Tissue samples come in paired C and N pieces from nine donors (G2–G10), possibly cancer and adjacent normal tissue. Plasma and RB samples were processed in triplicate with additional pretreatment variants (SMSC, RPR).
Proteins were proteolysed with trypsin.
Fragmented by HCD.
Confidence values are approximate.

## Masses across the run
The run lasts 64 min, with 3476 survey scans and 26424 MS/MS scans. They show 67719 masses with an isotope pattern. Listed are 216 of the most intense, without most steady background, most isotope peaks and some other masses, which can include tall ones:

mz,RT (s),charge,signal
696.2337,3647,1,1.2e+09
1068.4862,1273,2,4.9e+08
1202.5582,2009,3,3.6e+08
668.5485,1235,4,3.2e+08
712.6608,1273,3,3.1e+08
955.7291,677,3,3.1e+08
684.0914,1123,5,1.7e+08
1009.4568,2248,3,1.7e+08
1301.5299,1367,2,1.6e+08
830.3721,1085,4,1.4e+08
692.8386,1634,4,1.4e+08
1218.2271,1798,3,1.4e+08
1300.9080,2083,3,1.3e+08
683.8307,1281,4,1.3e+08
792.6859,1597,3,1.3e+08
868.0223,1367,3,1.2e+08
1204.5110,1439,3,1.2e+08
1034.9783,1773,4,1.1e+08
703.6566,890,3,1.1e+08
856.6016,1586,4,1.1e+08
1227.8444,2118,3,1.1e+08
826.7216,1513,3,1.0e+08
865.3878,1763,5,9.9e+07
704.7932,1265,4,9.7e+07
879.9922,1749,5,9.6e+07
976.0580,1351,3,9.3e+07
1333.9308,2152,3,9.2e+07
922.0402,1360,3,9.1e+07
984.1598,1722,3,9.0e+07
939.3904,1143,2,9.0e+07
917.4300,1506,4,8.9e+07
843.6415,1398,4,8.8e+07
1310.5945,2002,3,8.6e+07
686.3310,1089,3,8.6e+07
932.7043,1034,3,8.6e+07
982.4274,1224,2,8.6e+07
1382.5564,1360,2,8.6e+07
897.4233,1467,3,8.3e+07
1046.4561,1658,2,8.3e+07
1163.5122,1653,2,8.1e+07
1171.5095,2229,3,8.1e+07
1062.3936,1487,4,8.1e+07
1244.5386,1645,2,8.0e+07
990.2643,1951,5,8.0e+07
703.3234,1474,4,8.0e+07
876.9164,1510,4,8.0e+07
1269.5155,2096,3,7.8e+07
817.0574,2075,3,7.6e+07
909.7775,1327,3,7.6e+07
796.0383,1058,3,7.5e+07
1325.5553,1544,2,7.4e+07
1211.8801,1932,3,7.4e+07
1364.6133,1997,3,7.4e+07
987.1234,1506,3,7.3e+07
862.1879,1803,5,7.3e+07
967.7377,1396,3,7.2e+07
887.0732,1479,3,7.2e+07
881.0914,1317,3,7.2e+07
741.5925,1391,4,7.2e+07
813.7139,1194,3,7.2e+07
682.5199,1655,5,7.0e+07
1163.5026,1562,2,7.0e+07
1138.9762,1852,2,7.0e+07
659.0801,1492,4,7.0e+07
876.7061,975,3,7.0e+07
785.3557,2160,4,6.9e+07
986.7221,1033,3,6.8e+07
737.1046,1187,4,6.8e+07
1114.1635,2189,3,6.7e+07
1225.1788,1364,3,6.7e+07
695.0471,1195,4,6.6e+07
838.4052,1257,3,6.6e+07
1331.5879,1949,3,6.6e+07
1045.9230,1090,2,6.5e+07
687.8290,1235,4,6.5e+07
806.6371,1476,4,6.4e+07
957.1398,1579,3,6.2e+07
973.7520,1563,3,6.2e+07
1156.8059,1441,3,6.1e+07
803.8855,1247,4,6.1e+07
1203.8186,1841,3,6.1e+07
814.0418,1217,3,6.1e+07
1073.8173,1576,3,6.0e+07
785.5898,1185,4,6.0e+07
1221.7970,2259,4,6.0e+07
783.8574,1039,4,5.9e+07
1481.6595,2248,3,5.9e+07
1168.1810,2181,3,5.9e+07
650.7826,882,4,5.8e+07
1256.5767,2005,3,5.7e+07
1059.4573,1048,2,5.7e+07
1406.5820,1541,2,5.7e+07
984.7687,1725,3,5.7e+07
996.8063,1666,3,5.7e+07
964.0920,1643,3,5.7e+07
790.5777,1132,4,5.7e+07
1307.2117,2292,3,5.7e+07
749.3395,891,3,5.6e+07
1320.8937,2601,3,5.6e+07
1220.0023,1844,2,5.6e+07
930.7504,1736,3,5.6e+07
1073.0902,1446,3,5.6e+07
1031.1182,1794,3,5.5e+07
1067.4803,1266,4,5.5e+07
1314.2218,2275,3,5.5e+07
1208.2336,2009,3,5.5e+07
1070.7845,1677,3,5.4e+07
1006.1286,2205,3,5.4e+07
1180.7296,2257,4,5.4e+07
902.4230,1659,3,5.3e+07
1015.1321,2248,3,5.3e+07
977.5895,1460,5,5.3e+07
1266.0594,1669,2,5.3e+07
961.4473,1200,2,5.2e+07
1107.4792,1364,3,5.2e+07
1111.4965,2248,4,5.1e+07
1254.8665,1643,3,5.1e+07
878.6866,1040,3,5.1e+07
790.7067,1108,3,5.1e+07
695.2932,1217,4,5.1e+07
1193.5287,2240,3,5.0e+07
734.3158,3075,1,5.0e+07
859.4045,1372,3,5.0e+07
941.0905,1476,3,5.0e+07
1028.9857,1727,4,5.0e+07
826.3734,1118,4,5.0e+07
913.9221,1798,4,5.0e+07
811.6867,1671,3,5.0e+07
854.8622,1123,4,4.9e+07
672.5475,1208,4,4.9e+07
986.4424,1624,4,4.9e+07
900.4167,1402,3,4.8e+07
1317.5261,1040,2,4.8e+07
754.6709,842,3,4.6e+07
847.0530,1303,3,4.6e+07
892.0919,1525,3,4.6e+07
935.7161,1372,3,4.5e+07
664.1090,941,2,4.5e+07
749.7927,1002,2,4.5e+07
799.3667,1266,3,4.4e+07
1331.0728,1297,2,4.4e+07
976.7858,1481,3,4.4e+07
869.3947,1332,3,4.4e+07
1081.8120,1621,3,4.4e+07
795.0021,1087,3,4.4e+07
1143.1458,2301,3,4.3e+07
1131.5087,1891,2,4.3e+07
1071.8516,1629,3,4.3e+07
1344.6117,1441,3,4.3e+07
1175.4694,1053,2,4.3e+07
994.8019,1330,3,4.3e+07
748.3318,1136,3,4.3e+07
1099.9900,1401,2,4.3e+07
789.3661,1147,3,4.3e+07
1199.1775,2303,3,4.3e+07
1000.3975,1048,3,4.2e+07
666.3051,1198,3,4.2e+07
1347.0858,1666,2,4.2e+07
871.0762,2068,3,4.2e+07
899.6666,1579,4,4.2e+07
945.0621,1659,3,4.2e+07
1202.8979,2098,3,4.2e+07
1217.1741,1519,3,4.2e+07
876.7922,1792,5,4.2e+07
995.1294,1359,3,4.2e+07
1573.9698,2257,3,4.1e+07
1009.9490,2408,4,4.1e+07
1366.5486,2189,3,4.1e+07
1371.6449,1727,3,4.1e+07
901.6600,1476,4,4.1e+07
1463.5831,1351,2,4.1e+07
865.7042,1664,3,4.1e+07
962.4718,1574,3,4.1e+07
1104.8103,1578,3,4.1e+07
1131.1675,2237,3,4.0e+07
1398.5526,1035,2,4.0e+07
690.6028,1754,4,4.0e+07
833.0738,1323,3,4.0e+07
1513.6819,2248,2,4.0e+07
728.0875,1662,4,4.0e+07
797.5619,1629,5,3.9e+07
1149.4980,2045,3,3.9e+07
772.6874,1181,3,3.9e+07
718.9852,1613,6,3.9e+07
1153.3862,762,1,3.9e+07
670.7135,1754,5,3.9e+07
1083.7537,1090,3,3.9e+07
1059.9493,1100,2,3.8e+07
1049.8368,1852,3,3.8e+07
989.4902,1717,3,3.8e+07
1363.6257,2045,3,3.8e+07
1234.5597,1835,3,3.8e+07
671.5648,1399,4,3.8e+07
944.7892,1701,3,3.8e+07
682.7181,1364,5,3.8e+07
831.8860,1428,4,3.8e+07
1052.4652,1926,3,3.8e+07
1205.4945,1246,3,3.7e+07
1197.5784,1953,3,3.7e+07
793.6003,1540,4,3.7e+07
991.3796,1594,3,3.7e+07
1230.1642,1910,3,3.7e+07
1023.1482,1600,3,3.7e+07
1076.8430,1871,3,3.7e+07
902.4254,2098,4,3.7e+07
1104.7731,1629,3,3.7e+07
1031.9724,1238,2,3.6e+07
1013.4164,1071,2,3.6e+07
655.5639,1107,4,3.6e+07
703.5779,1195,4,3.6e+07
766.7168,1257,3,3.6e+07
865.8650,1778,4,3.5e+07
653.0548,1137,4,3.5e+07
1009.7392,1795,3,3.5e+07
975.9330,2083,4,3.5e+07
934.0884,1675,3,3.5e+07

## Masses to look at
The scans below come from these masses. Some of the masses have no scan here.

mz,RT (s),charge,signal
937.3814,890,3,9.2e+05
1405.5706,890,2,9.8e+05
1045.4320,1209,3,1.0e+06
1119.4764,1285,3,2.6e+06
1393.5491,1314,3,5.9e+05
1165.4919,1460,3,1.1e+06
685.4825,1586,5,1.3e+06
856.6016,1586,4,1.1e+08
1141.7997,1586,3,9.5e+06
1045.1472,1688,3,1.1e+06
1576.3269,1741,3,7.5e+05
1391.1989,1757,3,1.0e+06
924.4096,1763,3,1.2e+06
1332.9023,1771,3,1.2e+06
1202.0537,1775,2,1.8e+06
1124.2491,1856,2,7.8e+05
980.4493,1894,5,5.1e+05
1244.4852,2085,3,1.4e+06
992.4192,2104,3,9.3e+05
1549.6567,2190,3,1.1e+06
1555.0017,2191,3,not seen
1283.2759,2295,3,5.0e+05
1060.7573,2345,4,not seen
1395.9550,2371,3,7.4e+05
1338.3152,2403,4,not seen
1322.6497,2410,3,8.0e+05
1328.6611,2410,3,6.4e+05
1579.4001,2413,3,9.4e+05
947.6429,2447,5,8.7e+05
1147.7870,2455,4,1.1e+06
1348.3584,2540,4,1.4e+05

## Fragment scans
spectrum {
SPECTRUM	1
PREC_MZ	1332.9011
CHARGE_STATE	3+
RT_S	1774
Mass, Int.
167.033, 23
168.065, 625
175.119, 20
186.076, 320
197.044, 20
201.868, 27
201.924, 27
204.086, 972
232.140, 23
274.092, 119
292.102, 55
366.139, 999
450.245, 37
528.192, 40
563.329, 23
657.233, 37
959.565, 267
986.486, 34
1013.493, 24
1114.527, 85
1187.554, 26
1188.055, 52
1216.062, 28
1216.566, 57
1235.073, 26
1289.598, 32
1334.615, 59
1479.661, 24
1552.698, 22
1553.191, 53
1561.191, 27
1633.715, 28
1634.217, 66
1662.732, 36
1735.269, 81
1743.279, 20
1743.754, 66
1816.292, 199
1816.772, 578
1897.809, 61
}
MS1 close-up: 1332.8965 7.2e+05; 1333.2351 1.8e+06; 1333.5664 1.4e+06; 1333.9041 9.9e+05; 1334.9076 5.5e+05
Explained peaks: 175.12 is y1 +R, 232.14 is y2 +G, 450.25 is y4 +AF, 563.33 is y5 +I, 959.57 is y9, 168.07 is oxonium HexNAc-2H2O, 186.08 is oxonium HexNAc-H2O, 204.09 is oxonium HexNAc, 366.14 is oxonium HexHexNAc, 528.19 is oxonium Hex2HexNAc, 1114.53 is Y1++, 1187.55 is Y1+Fuc++, 1216.06 is Y2++, 1188.06 is Y1+Fuc++ M+1, 1216.57 is Y2++ M+1
Shortlist:
* SSC[Carbamidomethyl]GKENTSDPSLVIAFGR carrying about 1972 Da of N-glycan of unsettled composition	0.90

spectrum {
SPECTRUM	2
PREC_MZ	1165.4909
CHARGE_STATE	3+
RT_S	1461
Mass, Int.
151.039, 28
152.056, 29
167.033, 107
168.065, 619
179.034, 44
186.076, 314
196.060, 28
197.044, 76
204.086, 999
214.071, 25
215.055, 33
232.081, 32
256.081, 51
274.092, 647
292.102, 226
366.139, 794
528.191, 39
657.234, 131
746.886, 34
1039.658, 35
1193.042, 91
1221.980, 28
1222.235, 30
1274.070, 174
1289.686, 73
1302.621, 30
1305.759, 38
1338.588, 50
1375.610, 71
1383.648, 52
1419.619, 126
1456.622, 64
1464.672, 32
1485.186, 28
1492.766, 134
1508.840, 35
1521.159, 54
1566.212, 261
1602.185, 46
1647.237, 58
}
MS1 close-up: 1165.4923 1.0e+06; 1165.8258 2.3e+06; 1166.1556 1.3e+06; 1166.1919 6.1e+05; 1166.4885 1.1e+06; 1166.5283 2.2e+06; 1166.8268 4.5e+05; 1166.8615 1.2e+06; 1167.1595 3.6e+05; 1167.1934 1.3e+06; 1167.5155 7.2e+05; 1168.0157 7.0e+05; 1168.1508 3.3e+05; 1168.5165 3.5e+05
Explained peaks: none made
Shortlist: no peptide assigned

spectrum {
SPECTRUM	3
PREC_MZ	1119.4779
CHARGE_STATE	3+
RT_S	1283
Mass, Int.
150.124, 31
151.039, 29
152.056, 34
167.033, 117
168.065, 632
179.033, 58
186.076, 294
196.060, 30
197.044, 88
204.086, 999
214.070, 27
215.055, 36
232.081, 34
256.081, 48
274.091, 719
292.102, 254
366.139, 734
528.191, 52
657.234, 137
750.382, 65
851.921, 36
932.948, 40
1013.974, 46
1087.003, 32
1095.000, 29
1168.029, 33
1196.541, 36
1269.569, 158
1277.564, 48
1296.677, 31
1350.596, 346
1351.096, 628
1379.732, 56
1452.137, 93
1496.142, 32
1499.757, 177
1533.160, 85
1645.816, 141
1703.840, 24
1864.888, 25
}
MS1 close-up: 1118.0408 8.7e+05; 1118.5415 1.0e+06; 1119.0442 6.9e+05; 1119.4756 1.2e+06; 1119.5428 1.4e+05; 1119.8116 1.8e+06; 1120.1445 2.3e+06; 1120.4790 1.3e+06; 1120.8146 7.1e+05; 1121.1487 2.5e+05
Explained peaks: none made
Shortlist: not identified

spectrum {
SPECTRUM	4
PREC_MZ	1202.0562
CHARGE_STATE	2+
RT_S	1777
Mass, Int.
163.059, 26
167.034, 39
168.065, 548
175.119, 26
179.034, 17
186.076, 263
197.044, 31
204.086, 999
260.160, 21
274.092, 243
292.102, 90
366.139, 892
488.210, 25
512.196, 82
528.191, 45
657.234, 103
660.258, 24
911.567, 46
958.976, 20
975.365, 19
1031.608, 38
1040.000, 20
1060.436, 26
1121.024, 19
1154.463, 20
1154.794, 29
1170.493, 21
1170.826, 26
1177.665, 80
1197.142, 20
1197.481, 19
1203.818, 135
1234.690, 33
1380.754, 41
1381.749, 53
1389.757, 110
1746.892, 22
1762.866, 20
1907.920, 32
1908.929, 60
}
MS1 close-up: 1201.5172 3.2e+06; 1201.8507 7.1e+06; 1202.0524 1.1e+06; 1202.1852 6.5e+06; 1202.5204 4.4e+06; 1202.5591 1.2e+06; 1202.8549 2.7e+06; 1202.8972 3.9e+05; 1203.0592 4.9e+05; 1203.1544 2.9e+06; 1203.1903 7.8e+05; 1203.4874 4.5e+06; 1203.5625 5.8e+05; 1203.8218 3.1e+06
Explained peaks: none made
Shortlist: not identified

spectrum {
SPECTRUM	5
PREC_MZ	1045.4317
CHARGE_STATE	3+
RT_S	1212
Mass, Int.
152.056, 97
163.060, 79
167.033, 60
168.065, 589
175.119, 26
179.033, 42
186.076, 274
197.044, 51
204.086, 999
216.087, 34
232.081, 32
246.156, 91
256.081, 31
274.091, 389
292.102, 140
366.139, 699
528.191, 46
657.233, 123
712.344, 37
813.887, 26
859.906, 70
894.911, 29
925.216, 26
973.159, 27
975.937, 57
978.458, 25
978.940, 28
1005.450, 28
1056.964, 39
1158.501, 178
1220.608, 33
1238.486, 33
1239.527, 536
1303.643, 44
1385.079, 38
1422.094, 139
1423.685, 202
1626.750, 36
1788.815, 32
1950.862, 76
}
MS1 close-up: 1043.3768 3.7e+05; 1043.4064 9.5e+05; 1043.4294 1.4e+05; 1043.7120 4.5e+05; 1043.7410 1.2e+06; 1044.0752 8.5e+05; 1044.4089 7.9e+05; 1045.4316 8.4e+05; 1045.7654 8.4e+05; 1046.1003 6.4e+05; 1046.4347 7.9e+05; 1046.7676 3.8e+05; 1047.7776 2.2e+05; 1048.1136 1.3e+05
Explained peaks: 175.12 is y1 +R, 246.16 is y2 +A, 978.46 is y9, 168.07 is oxonium HexNAc-2H2O, 186.08 is oxonium HexNAc-H2O, 204.09 is oxonium HexNAc, 274.09 is oxonium NeuAc-H2O, 292.10 is oxonium NeuAc, 366.14 is oxonium HexHexNAc, 528.19 is oxonium Hex2HexNAc, 657.23 is oxonium HexHexNAcNeuAc, 712.34 is Y1++, 813.89 is Y2++, 894.91 is Y3++, 975.94 is Y4++, 1056.96 is Y5++, 1220.61 is Y0, 1423.69 is Y1, 1626.75 is Y2, 1788.82 is Y3, 1950.86 is Y4
Shortlist:
* KN[Glycan:HexNAc4Hex5NeuAc1]C[Carbamidomethyl]SLSIGDAR	0.90

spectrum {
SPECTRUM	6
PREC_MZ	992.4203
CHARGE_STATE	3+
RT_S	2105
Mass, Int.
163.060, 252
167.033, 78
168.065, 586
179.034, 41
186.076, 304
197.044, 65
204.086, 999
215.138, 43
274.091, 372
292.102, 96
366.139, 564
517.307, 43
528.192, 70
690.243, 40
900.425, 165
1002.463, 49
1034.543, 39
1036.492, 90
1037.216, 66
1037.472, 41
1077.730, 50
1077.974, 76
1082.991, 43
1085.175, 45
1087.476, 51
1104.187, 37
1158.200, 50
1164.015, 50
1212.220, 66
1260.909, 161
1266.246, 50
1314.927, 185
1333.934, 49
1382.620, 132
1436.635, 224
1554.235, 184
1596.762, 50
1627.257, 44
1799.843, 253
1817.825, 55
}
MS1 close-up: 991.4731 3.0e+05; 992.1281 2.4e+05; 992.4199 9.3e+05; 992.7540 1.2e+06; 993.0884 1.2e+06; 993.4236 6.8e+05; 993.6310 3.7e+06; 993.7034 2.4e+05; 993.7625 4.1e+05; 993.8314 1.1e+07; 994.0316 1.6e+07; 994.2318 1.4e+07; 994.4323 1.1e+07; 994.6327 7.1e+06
Explained peaks: none made
Shortlist: none found

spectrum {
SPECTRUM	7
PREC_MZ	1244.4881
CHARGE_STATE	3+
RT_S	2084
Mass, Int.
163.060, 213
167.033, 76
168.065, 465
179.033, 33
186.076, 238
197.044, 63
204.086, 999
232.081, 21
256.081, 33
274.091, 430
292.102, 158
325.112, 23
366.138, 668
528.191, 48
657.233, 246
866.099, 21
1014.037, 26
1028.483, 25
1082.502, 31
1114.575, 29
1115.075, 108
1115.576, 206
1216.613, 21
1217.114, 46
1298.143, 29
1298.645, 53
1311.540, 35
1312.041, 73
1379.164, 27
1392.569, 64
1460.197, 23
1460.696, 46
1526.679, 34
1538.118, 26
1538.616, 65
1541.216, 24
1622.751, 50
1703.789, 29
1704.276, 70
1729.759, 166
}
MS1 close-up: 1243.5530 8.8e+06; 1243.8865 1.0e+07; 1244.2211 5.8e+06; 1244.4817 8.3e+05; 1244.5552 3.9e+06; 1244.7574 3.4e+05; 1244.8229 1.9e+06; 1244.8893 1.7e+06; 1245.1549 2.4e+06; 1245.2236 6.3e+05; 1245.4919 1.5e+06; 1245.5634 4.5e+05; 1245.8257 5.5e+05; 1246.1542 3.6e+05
Explained peaks: none made
Shortlist: unidentified

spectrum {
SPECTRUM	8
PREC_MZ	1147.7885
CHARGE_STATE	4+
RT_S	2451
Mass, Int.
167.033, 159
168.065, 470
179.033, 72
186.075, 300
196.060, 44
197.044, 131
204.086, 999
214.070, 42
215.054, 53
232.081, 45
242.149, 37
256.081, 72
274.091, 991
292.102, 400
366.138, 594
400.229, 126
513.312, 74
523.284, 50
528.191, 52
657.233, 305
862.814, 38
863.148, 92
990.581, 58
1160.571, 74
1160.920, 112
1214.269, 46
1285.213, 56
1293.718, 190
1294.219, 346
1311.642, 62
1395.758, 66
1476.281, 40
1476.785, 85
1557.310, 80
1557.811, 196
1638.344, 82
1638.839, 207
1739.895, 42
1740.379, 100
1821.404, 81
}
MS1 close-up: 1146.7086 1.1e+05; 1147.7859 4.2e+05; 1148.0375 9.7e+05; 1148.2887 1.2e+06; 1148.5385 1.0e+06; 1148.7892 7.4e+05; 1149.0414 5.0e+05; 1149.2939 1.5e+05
Explained peaks: none made
Shortlist: unassigned

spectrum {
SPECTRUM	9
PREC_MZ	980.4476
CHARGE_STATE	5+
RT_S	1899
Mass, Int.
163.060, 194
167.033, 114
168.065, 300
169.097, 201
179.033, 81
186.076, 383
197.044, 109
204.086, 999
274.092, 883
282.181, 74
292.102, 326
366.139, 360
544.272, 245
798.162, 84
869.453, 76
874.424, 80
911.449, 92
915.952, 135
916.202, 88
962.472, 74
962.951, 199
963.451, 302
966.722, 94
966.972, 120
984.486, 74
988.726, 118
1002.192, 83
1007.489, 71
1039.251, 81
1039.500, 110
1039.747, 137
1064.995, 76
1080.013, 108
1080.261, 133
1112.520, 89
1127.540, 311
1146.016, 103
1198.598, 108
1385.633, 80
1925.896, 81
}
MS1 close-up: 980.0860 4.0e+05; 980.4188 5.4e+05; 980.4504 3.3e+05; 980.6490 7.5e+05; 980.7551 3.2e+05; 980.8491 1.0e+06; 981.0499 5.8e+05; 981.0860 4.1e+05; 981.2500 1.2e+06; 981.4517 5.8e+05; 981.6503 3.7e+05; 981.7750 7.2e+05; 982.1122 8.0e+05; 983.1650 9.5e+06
Explained peaks: none made
Shortlist: unknown

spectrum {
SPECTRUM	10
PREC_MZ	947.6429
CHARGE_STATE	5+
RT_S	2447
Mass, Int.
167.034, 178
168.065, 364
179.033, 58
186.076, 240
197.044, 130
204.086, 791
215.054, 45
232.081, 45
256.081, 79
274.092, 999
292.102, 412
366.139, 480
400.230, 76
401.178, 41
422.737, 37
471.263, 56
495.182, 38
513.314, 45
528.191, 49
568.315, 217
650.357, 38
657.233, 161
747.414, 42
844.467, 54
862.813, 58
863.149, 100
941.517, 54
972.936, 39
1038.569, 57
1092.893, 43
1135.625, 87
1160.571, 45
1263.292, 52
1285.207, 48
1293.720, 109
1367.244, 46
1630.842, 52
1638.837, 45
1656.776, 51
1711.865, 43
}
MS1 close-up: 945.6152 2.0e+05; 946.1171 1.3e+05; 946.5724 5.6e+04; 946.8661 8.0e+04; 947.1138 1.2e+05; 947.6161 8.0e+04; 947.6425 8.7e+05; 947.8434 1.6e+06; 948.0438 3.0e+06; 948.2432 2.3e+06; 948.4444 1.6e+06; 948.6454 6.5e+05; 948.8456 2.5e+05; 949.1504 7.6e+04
Explained peaks: none made
Shortlist: unknown

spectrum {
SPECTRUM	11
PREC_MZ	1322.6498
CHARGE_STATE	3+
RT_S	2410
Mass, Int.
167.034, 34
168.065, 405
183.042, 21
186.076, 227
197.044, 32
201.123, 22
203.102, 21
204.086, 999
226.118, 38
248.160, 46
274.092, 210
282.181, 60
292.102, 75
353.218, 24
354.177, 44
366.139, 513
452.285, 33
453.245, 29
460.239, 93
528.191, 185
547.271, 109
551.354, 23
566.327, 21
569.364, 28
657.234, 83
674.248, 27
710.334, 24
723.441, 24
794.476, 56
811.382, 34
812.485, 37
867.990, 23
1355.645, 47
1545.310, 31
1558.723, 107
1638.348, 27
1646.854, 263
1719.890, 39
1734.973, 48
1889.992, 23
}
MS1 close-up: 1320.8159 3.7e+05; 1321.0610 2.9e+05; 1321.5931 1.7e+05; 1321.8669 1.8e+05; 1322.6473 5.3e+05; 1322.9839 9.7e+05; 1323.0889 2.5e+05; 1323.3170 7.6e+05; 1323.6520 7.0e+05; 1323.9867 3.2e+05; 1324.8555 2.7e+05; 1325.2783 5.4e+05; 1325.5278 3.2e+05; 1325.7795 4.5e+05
Explained peaks: 248.16 is y2 +TK, 460.24 is y4 +PD, 547.27 is y5 +S, 710.33 is y6 +Y, 811.38 is y7 +T, 1355.65 is y12, 201.12 is b2 +VT, 569.36 is b6, 812.49 is b9 +ATA, 1734.97 is b18, 282.18 is b3-H2O, 452.29 is b5-H2O, 551.35 is b6-H2O, 723.44 is b8-H2O, 794.48 is b9-H2O, 168.07 is oxonium HexNAc-2H2O, 186.08 is oxonium HexNAc-H2O, 204.09 is oxonium HexNAc, 366.14 is oxonium HexHexNAc, 528.19 is oxonium Hex2HexNAc, 1545.31 is Y0++, 1646.85 is Y1++, 1719.89 is Y1+Fuc++, 226.12 is int. PQ, 353.22 is int. GVPV, 354.18 is int. PQQ, 453.25 is int. PQQV, 566.33 is int. PQQVL
Shortlist:
* VTVLGVATAPQQVLSNGVPVSNFTYSPDTK carrying about 876 Da of N-glycan of unsettled composition	0.90

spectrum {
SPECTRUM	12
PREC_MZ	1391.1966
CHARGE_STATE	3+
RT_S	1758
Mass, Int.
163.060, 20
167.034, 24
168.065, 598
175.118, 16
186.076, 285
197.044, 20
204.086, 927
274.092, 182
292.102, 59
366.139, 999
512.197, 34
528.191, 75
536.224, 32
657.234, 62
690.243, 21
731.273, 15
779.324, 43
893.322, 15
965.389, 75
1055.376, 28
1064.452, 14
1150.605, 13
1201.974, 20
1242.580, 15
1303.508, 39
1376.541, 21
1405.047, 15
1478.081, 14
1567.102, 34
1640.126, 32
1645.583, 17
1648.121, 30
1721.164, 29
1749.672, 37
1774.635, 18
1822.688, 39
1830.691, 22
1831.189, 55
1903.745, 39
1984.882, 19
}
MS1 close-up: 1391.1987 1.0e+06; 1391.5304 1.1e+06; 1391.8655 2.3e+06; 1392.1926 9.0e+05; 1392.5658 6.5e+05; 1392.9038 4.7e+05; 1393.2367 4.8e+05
Explained peaks: 175.12 is y1 +R, 536.22 is y5, 779.32 is y7 +GW, 965.39 is y9 +GE, 1064.45 is y10 +V, 1645.58 is y14, 1774.64 is y15 +E, 168.07 is oxonium HexNAc-2H2O, 186.08 is oxonium HexNAc-H2O, 204.09 is oxonium HexNAc, 366.14 is oxonium HexHexNAc, 512.20 is oxonium HexHexNAcFuc, 528.19 is oxonium Hex2HexNAc, 1201.97 is Y0++, 1303.51 is Y1++, 1376.54 is Y1+Fuc++, 1405.05 is Y2++, 1478.08 is Y2+Fuc++, 1567.10 is Y4++, 1648.12 is Y5++
Shortlist:
* NVTWQEC[Carbamidomethyl]C[Carbamidomethyl]C[Carbamidomethyl]TVGEGWGSGC[Carbamidomethyl]R with an N-glycan of about 1769 Da, composition not settled	0.90

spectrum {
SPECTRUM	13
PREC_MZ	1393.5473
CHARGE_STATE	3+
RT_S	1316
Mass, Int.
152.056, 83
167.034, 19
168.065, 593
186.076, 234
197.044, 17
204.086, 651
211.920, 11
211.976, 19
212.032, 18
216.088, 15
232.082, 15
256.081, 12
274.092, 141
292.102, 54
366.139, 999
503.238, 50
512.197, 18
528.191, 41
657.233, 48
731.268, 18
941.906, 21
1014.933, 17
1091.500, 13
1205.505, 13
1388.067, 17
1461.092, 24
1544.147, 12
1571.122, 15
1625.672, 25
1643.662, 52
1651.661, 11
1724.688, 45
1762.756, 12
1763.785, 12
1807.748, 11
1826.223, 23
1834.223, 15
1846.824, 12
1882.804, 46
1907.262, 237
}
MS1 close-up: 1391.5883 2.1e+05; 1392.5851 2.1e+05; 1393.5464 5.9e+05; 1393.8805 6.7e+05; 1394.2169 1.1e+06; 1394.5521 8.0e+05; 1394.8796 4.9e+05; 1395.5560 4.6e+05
Explained peaks: none made
Shortlist: none found

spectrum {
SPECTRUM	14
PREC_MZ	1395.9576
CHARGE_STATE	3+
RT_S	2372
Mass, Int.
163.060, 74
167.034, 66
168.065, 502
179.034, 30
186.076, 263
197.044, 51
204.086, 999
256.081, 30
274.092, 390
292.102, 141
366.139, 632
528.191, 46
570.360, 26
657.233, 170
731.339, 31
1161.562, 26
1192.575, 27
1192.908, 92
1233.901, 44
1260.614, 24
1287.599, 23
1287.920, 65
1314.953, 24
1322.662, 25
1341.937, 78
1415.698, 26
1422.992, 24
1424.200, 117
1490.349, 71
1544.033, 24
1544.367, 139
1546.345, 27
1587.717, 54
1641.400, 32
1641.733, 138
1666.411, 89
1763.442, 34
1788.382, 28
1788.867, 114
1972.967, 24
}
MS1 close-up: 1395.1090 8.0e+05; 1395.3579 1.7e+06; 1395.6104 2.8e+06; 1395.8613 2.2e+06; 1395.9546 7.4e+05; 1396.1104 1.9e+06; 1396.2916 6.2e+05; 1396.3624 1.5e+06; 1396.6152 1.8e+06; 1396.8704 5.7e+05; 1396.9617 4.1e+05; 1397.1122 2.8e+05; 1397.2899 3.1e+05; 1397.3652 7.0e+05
Explained peaks: none made
Shortlist: unidentified

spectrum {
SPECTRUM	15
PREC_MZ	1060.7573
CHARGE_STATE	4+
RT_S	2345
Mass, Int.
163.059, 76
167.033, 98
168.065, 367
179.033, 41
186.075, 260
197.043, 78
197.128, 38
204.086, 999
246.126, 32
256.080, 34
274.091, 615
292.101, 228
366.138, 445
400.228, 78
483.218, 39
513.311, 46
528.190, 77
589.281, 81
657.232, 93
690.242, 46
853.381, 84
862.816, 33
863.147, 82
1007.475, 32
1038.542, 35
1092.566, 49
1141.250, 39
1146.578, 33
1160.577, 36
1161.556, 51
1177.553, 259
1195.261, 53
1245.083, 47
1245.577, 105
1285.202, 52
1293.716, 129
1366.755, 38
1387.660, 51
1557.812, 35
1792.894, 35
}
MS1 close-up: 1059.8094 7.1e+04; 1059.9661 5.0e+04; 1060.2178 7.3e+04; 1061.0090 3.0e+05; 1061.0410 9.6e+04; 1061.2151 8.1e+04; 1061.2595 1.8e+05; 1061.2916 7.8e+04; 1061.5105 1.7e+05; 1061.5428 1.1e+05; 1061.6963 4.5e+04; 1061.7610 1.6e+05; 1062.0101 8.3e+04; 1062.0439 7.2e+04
Explained peaks: none made
Shortlist: unassigned

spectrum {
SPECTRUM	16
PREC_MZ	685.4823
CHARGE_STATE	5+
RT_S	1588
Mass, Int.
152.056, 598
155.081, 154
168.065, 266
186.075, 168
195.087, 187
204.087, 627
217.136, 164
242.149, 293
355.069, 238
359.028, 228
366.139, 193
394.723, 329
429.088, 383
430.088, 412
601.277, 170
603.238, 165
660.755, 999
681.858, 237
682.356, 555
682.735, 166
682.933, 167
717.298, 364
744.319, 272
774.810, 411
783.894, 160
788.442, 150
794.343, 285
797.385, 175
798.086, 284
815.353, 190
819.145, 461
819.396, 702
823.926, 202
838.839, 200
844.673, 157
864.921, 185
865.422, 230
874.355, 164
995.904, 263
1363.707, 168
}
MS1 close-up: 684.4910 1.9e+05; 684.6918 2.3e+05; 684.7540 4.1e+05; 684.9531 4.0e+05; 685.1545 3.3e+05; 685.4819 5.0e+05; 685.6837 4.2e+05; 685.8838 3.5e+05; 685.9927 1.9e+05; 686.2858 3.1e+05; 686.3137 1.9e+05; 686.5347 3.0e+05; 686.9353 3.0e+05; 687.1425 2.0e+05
Explained peaks: 744.32 is y6, 815.35 is y7 +A, 603.24 is y10++ +EC[Carbamidomethyl]T, 660.76 is y11++ +D, 717.30 is y12++ +I, 774.81 is y13++ +D, 838.84 is y14++ +Q, 242.15 is b2 +IQ, 601.28 is b6, 794.34 is b14++, 874.36 is b15++ +C[Carbamidomethyl], 995.90 is b17++ +QD
Shortlist:
* IQC[Carbamidomethyl]AAGYEQSEHNVC[Carbamidomethyl]QDIDEC[Carbamidomethyl]TAGTHNC[Carbamidomethyl]R	0.90

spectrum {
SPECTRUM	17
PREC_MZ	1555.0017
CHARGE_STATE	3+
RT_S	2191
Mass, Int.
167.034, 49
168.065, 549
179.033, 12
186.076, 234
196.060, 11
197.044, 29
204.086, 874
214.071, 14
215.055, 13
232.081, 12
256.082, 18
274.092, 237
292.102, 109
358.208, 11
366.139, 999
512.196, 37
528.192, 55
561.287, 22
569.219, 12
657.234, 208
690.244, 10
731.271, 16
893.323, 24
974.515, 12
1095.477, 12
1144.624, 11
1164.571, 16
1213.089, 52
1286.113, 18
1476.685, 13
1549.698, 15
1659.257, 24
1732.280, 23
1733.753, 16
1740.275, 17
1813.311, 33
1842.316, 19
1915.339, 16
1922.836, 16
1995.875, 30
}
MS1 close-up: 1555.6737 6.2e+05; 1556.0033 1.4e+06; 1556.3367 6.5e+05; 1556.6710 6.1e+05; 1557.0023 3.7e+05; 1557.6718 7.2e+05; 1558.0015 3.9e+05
Explained peaks: none made
Shortlist: no confident match

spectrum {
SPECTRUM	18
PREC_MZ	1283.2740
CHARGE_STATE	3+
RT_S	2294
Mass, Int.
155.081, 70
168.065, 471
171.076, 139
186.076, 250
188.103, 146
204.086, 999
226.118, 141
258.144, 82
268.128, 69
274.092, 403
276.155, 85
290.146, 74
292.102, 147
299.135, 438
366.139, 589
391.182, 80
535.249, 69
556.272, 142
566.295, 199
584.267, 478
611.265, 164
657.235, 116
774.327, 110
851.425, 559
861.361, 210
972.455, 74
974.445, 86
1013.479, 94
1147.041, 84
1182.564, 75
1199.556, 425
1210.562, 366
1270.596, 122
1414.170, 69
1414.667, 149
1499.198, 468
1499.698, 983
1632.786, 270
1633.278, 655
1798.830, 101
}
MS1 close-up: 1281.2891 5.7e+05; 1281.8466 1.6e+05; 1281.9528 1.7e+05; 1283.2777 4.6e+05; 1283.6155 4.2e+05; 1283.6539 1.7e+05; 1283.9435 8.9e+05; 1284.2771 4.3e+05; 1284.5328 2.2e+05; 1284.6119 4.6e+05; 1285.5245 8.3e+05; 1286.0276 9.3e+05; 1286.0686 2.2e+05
Explained peaks: 276.16 is y2 +EK, 391.18 is y3 +D, 611.27 is y5 +GY, 774.33 is y6 +Y, 861.36 is y7 +S, 974.45 is y8 +L, 1199.56 is y10 +PQ, 1270.60 is y11 +A, 1013.48 is y19++, 1147.04 is y22++ +PP[Oxidation]G, 1414.17 is y28++, 1499.20 is y30++ +P[Oxidation]G, 1632.79 is y33++ +PGL, 584.27 is b6, 851.43 is b9 +PGL, 1798.83 is y17-NH3, 268.13 is b3-H2O, 258.14 is a3, 556.27 is a6, 299.14 is int. P[Oxidation]GQ, 535.25 is int. P[Oxidation]GP[Oxidation]PGP, 566.30 is int. P[Oxidation]GQPGL, 1414.67 is y28++ M+1, 1499.70 is y30++ M+1, 1633.28 is y33++ M+1
Shortlist:
* DGIP[Oxidation]GQPGLP[Oxidation]GP[Oxidation]PGPP[Oxidation]GPP[Oxidation]GPP[Oxidation]GLGGNFAPQLSYGYDEK	0.15
* DGIP[Oxidation]GQPGLP[Oxidation]GPP[Oxidation]GPP[Oxidation]GPP[Oxidation]GP[Oxidation]PGLGGNFAPQLSYGYDEK	0.15
* none of these	0.70

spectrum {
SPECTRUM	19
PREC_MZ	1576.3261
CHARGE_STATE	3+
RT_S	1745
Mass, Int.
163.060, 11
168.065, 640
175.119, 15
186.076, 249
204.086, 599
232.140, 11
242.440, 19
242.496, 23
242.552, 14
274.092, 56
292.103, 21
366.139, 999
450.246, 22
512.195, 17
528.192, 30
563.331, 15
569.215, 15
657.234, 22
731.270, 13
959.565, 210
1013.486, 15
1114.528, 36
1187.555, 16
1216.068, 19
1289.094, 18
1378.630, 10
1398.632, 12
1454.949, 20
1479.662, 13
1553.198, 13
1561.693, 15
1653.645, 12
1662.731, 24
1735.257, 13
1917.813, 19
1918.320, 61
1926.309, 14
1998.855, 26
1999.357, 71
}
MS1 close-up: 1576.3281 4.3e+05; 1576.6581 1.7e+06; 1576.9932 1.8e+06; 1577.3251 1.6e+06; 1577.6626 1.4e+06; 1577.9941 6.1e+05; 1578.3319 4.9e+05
Explained peaks: 175.12 is y1 +R, 232.14 is y2 +G, 450.25 is y4 +AF, 563.33 is y5 +I, 959.57 is y9, 168.07 is oxonium HexNAc-2H2O, 186.08 is oxonium HexNAc-H2O, 204.09 is oxonium HexNAc, 366.14 is oxonium HexHexNAc, 512.20 is oxonium HexHexNAcFuc, 528.19 is oxonium Hex2HexNAc, 1114.53 is Y1++, 1187.56 is Y1+Fuc++, 1216.07 is Y2++, 1289.09 is Y2+Fuc++
Shortlist:
* SSC[Carbamidomethyl]GKENTSDPSLVIAFGR carrying about 2702 Da of N-glycan of unsettled composition	0.90

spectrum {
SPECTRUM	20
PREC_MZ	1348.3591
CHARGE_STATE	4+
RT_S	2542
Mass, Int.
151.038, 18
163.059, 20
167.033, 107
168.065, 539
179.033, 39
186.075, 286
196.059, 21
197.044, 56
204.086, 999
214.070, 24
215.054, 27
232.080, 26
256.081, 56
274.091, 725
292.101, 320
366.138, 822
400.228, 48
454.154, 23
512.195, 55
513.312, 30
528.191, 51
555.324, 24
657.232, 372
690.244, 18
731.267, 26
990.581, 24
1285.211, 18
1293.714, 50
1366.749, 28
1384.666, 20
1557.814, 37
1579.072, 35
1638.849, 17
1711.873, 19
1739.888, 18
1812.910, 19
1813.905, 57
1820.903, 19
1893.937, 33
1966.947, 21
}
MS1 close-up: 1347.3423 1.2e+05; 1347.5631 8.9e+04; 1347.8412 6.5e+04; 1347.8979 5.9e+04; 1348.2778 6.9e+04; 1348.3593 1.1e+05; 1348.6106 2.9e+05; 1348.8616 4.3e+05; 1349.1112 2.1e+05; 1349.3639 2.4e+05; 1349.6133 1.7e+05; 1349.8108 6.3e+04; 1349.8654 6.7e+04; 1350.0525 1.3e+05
Explained peaks: none made
Shortlist: unassigned

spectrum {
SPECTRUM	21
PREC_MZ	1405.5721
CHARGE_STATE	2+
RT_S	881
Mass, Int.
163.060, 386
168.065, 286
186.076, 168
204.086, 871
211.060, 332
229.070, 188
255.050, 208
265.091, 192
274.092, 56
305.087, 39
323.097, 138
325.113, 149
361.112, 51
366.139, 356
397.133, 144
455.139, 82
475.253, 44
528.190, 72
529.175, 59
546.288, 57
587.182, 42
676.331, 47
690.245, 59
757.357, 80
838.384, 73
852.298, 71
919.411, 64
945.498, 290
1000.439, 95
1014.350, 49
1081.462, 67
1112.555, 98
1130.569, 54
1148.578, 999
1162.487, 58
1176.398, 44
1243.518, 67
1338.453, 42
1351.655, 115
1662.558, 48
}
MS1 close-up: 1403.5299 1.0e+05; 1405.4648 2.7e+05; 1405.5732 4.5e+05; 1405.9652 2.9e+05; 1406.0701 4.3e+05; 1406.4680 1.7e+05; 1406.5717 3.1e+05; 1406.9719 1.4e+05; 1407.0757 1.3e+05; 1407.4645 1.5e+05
Explained peaks: 475.25 is y4, 546.29 is y5 +A, 168.07 is oxonium HexNAc-2H2O, 186.08 is oxonium HexNAc-H2O, 204.09 is oxonium HexNAc, 366.14 is oxonium HexHexNAc, 528.19 is oxonium Hex2HexNAc, 676.33 is Y2++, 757.36 is Y3++, 838.38 is Y4++, 919.41 is Y5++, 945.50 is Y0, 1148.58 is Y1, 1351.66 is Y2
Shortlist:
* NATLAEQAK plus an N-glycan near 1865 Da; its composition is open	0.90

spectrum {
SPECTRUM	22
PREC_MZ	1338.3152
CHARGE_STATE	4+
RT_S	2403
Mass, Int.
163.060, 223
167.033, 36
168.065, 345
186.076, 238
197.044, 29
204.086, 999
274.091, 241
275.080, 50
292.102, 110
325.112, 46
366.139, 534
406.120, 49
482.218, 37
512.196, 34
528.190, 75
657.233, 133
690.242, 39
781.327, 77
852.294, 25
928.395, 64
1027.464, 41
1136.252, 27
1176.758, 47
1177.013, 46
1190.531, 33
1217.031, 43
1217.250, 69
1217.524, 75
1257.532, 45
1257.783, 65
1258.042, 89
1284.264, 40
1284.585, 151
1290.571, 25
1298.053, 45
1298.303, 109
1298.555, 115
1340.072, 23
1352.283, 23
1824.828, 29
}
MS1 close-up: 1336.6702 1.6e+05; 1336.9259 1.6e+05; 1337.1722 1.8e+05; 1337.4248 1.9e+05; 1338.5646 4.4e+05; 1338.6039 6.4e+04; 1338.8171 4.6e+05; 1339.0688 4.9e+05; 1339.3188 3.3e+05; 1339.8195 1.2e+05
Explained peaks: none made
Shortlist: no confident match

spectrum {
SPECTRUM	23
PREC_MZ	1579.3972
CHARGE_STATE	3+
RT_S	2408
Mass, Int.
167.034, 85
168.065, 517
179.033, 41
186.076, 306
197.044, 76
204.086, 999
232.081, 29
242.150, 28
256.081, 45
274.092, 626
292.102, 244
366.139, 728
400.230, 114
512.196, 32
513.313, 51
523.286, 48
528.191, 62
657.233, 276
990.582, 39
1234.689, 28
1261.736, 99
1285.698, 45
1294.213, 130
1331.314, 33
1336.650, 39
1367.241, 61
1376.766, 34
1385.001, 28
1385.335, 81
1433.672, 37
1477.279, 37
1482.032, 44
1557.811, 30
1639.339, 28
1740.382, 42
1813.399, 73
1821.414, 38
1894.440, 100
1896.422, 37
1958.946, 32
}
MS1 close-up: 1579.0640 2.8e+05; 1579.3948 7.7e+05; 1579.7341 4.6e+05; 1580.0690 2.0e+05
Explained peaks: none made
Shortlist: unassigned

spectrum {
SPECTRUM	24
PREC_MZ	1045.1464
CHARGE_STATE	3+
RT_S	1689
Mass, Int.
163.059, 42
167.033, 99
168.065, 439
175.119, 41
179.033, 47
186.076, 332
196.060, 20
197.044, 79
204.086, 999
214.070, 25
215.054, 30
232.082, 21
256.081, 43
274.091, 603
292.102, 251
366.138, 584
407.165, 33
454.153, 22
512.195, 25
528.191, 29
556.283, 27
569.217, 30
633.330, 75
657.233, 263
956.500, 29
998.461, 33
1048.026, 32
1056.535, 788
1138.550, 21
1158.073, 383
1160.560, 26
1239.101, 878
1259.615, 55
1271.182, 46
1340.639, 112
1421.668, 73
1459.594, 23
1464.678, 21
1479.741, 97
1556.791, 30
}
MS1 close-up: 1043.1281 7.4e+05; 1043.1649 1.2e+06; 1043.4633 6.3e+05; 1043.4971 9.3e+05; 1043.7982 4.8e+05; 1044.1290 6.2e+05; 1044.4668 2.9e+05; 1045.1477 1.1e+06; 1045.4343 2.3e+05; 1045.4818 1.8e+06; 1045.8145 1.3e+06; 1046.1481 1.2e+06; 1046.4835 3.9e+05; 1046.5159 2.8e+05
Explained peaks: none made
Shortlist: no peptide assigned

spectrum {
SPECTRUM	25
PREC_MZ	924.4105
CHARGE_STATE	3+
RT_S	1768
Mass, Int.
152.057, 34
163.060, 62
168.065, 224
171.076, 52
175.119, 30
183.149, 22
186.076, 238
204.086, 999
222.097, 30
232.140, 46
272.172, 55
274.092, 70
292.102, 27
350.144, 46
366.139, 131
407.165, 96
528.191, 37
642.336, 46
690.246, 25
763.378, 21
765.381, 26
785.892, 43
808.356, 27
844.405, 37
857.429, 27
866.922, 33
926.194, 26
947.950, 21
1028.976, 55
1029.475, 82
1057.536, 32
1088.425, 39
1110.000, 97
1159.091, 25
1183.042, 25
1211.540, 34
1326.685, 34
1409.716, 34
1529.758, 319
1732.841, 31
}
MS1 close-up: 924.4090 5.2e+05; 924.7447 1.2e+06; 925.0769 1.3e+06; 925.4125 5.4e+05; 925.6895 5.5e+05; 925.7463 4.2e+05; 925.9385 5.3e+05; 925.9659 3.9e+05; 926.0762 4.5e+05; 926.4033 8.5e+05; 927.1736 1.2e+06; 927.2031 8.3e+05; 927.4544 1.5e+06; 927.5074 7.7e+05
Explained peaks: 175.12 is y1 +R, 272.17 is y2 +P, 642.34 is y5 +PWS, 857.43 is y7 +TN, 765.38 is b7-NH3, 168.07 is oxonium HexNAc-2H2O, 186.08 is oxonium HexNAc-H2O, 204.09 is oxonium HexNAc, 366.14 is oxonium HexHexNAc, 528.19 is oxonium Hex2HexNAc, 866.92 is Y2++, 947.95 is Y3++, 1028.98 is Y4++, 1110.00 is Y5++, 1326.69 is Y0, 1529.76 is Y1, 1732.84 is Y2, 1029.48 is Y4++ M+1
Shortlist:
* LENITNPWSPR carrying about 1445 Da of N-glycan of unsettled composition	0.90

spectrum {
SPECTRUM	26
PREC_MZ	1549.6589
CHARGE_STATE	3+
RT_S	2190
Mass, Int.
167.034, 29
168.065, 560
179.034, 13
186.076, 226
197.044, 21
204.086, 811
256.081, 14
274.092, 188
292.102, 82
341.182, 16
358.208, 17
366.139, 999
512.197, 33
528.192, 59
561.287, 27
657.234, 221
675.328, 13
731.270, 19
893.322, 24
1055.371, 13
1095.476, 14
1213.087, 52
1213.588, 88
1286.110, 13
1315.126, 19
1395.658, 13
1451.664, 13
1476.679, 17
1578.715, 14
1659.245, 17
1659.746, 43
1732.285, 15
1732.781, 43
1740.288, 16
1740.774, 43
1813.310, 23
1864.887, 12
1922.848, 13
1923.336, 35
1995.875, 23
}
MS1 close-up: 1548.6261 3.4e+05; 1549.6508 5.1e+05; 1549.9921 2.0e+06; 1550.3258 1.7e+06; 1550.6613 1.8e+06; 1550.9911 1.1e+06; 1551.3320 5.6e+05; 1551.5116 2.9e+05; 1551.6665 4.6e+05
Explained peaks: none made
Shortlist: no peptide assigned

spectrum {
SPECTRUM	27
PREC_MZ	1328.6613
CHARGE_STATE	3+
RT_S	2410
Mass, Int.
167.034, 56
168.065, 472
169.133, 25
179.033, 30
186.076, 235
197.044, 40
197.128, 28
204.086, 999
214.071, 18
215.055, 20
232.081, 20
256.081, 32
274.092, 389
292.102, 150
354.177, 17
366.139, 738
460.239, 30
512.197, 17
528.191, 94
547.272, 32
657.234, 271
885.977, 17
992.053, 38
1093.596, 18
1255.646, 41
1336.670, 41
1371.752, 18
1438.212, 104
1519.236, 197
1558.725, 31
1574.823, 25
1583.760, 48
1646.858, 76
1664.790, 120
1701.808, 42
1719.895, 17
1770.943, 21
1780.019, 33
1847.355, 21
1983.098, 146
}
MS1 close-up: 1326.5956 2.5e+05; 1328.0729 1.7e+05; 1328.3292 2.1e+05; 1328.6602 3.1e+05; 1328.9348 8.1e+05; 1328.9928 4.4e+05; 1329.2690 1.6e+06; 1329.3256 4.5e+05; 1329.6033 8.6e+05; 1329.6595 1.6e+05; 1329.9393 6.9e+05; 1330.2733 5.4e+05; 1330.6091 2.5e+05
Explained peaks: none made
Shortlist: no reliable match

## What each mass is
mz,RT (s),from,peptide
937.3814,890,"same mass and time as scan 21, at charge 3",NATLAEQAK carrying about 1865 Da of N-glycan of unsettled composition
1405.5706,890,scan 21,NATLAEQAK plus an N-glycan near 1865 Da; its composition is open
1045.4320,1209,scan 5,KN[Glycan:HexNAc4Hex5NeuAc1]C[Carbamidomethyl]SLSIGDAR
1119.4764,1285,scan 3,unknown
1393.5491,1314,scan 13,unknown
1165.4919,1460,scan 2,unknown
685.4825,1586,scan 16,IQC[Carbamidomethyl]AAGYEQSEHNVC[Carbamidomethyl]QDIDEC[Carbamidomethyl]TAGTHNC[Carbamidomethyl]R
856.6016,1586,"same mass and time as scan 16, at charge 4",IQC[Carbamidomethyl]AAGYEQSEHNVC[Carbamidomethyl]QDIDEC[Carbamidomethyl]TAGTHNC[Carbamidomethyl]R
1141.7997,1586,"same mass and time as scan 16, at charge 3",IQC[Carbamidomethyl]AAGYEQSEHNVC[Carbamidomethyl]QDIDEC[Carbamidomethyl]TAGTHNC[Carbamidomethyl]R
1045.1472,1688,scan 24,unknown
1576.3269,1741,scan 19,SSC[Carbamidomethyl]GKENTSDPSLVIAFGR plus an N-glycan near 2702 Da; its composition is open
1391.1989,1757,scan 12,"NVTWQEC[Carbamidomethyl]C[Carbamidomethyl]C[Carbamidomethyl]TVGEGWGSGC[Carbamidomethyl]R, glycosylated (about 1769 Da of glycan, composition uncertain)"
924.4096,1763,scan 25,"LENITNPWSPR with an N-glycan of about 1445 Da, composition not settled"
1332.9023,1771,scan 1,"SSC[Carbamidomethyl]GKENTSDPSLVIAFGR, glycosylated (about 1972 Da of glycan, composition uncertain)"
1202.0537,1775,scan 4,unknown
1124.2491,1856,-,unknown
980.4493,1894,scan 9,unknown
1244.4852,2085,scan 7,unknown
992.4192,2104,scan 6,unknown
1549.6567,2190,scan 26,unknown
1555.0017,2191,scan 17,unknown
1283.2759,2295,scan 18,DGIP[Oxidation]GQPGLP[Oxidation]GP[Oxidation]PGPP[Oxidation]GPP[Oxidation]GPP[Oxidation]GLGGNFAPQLSYGYDEK (only a guess)
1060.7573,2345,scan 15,unknown
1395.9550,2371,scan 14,unknown
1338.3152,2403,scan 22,unknown
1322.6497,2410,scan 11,"VTVLGVATAPQQVLSNGVPVSNFTYSPDTK with an N-glycan of about 876 Da, composition not settled"
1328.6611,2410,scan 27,unknown
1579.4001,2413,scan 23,unknown
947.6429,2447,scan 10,unknown
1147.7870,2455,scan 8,unknown
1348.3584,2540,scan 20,unknown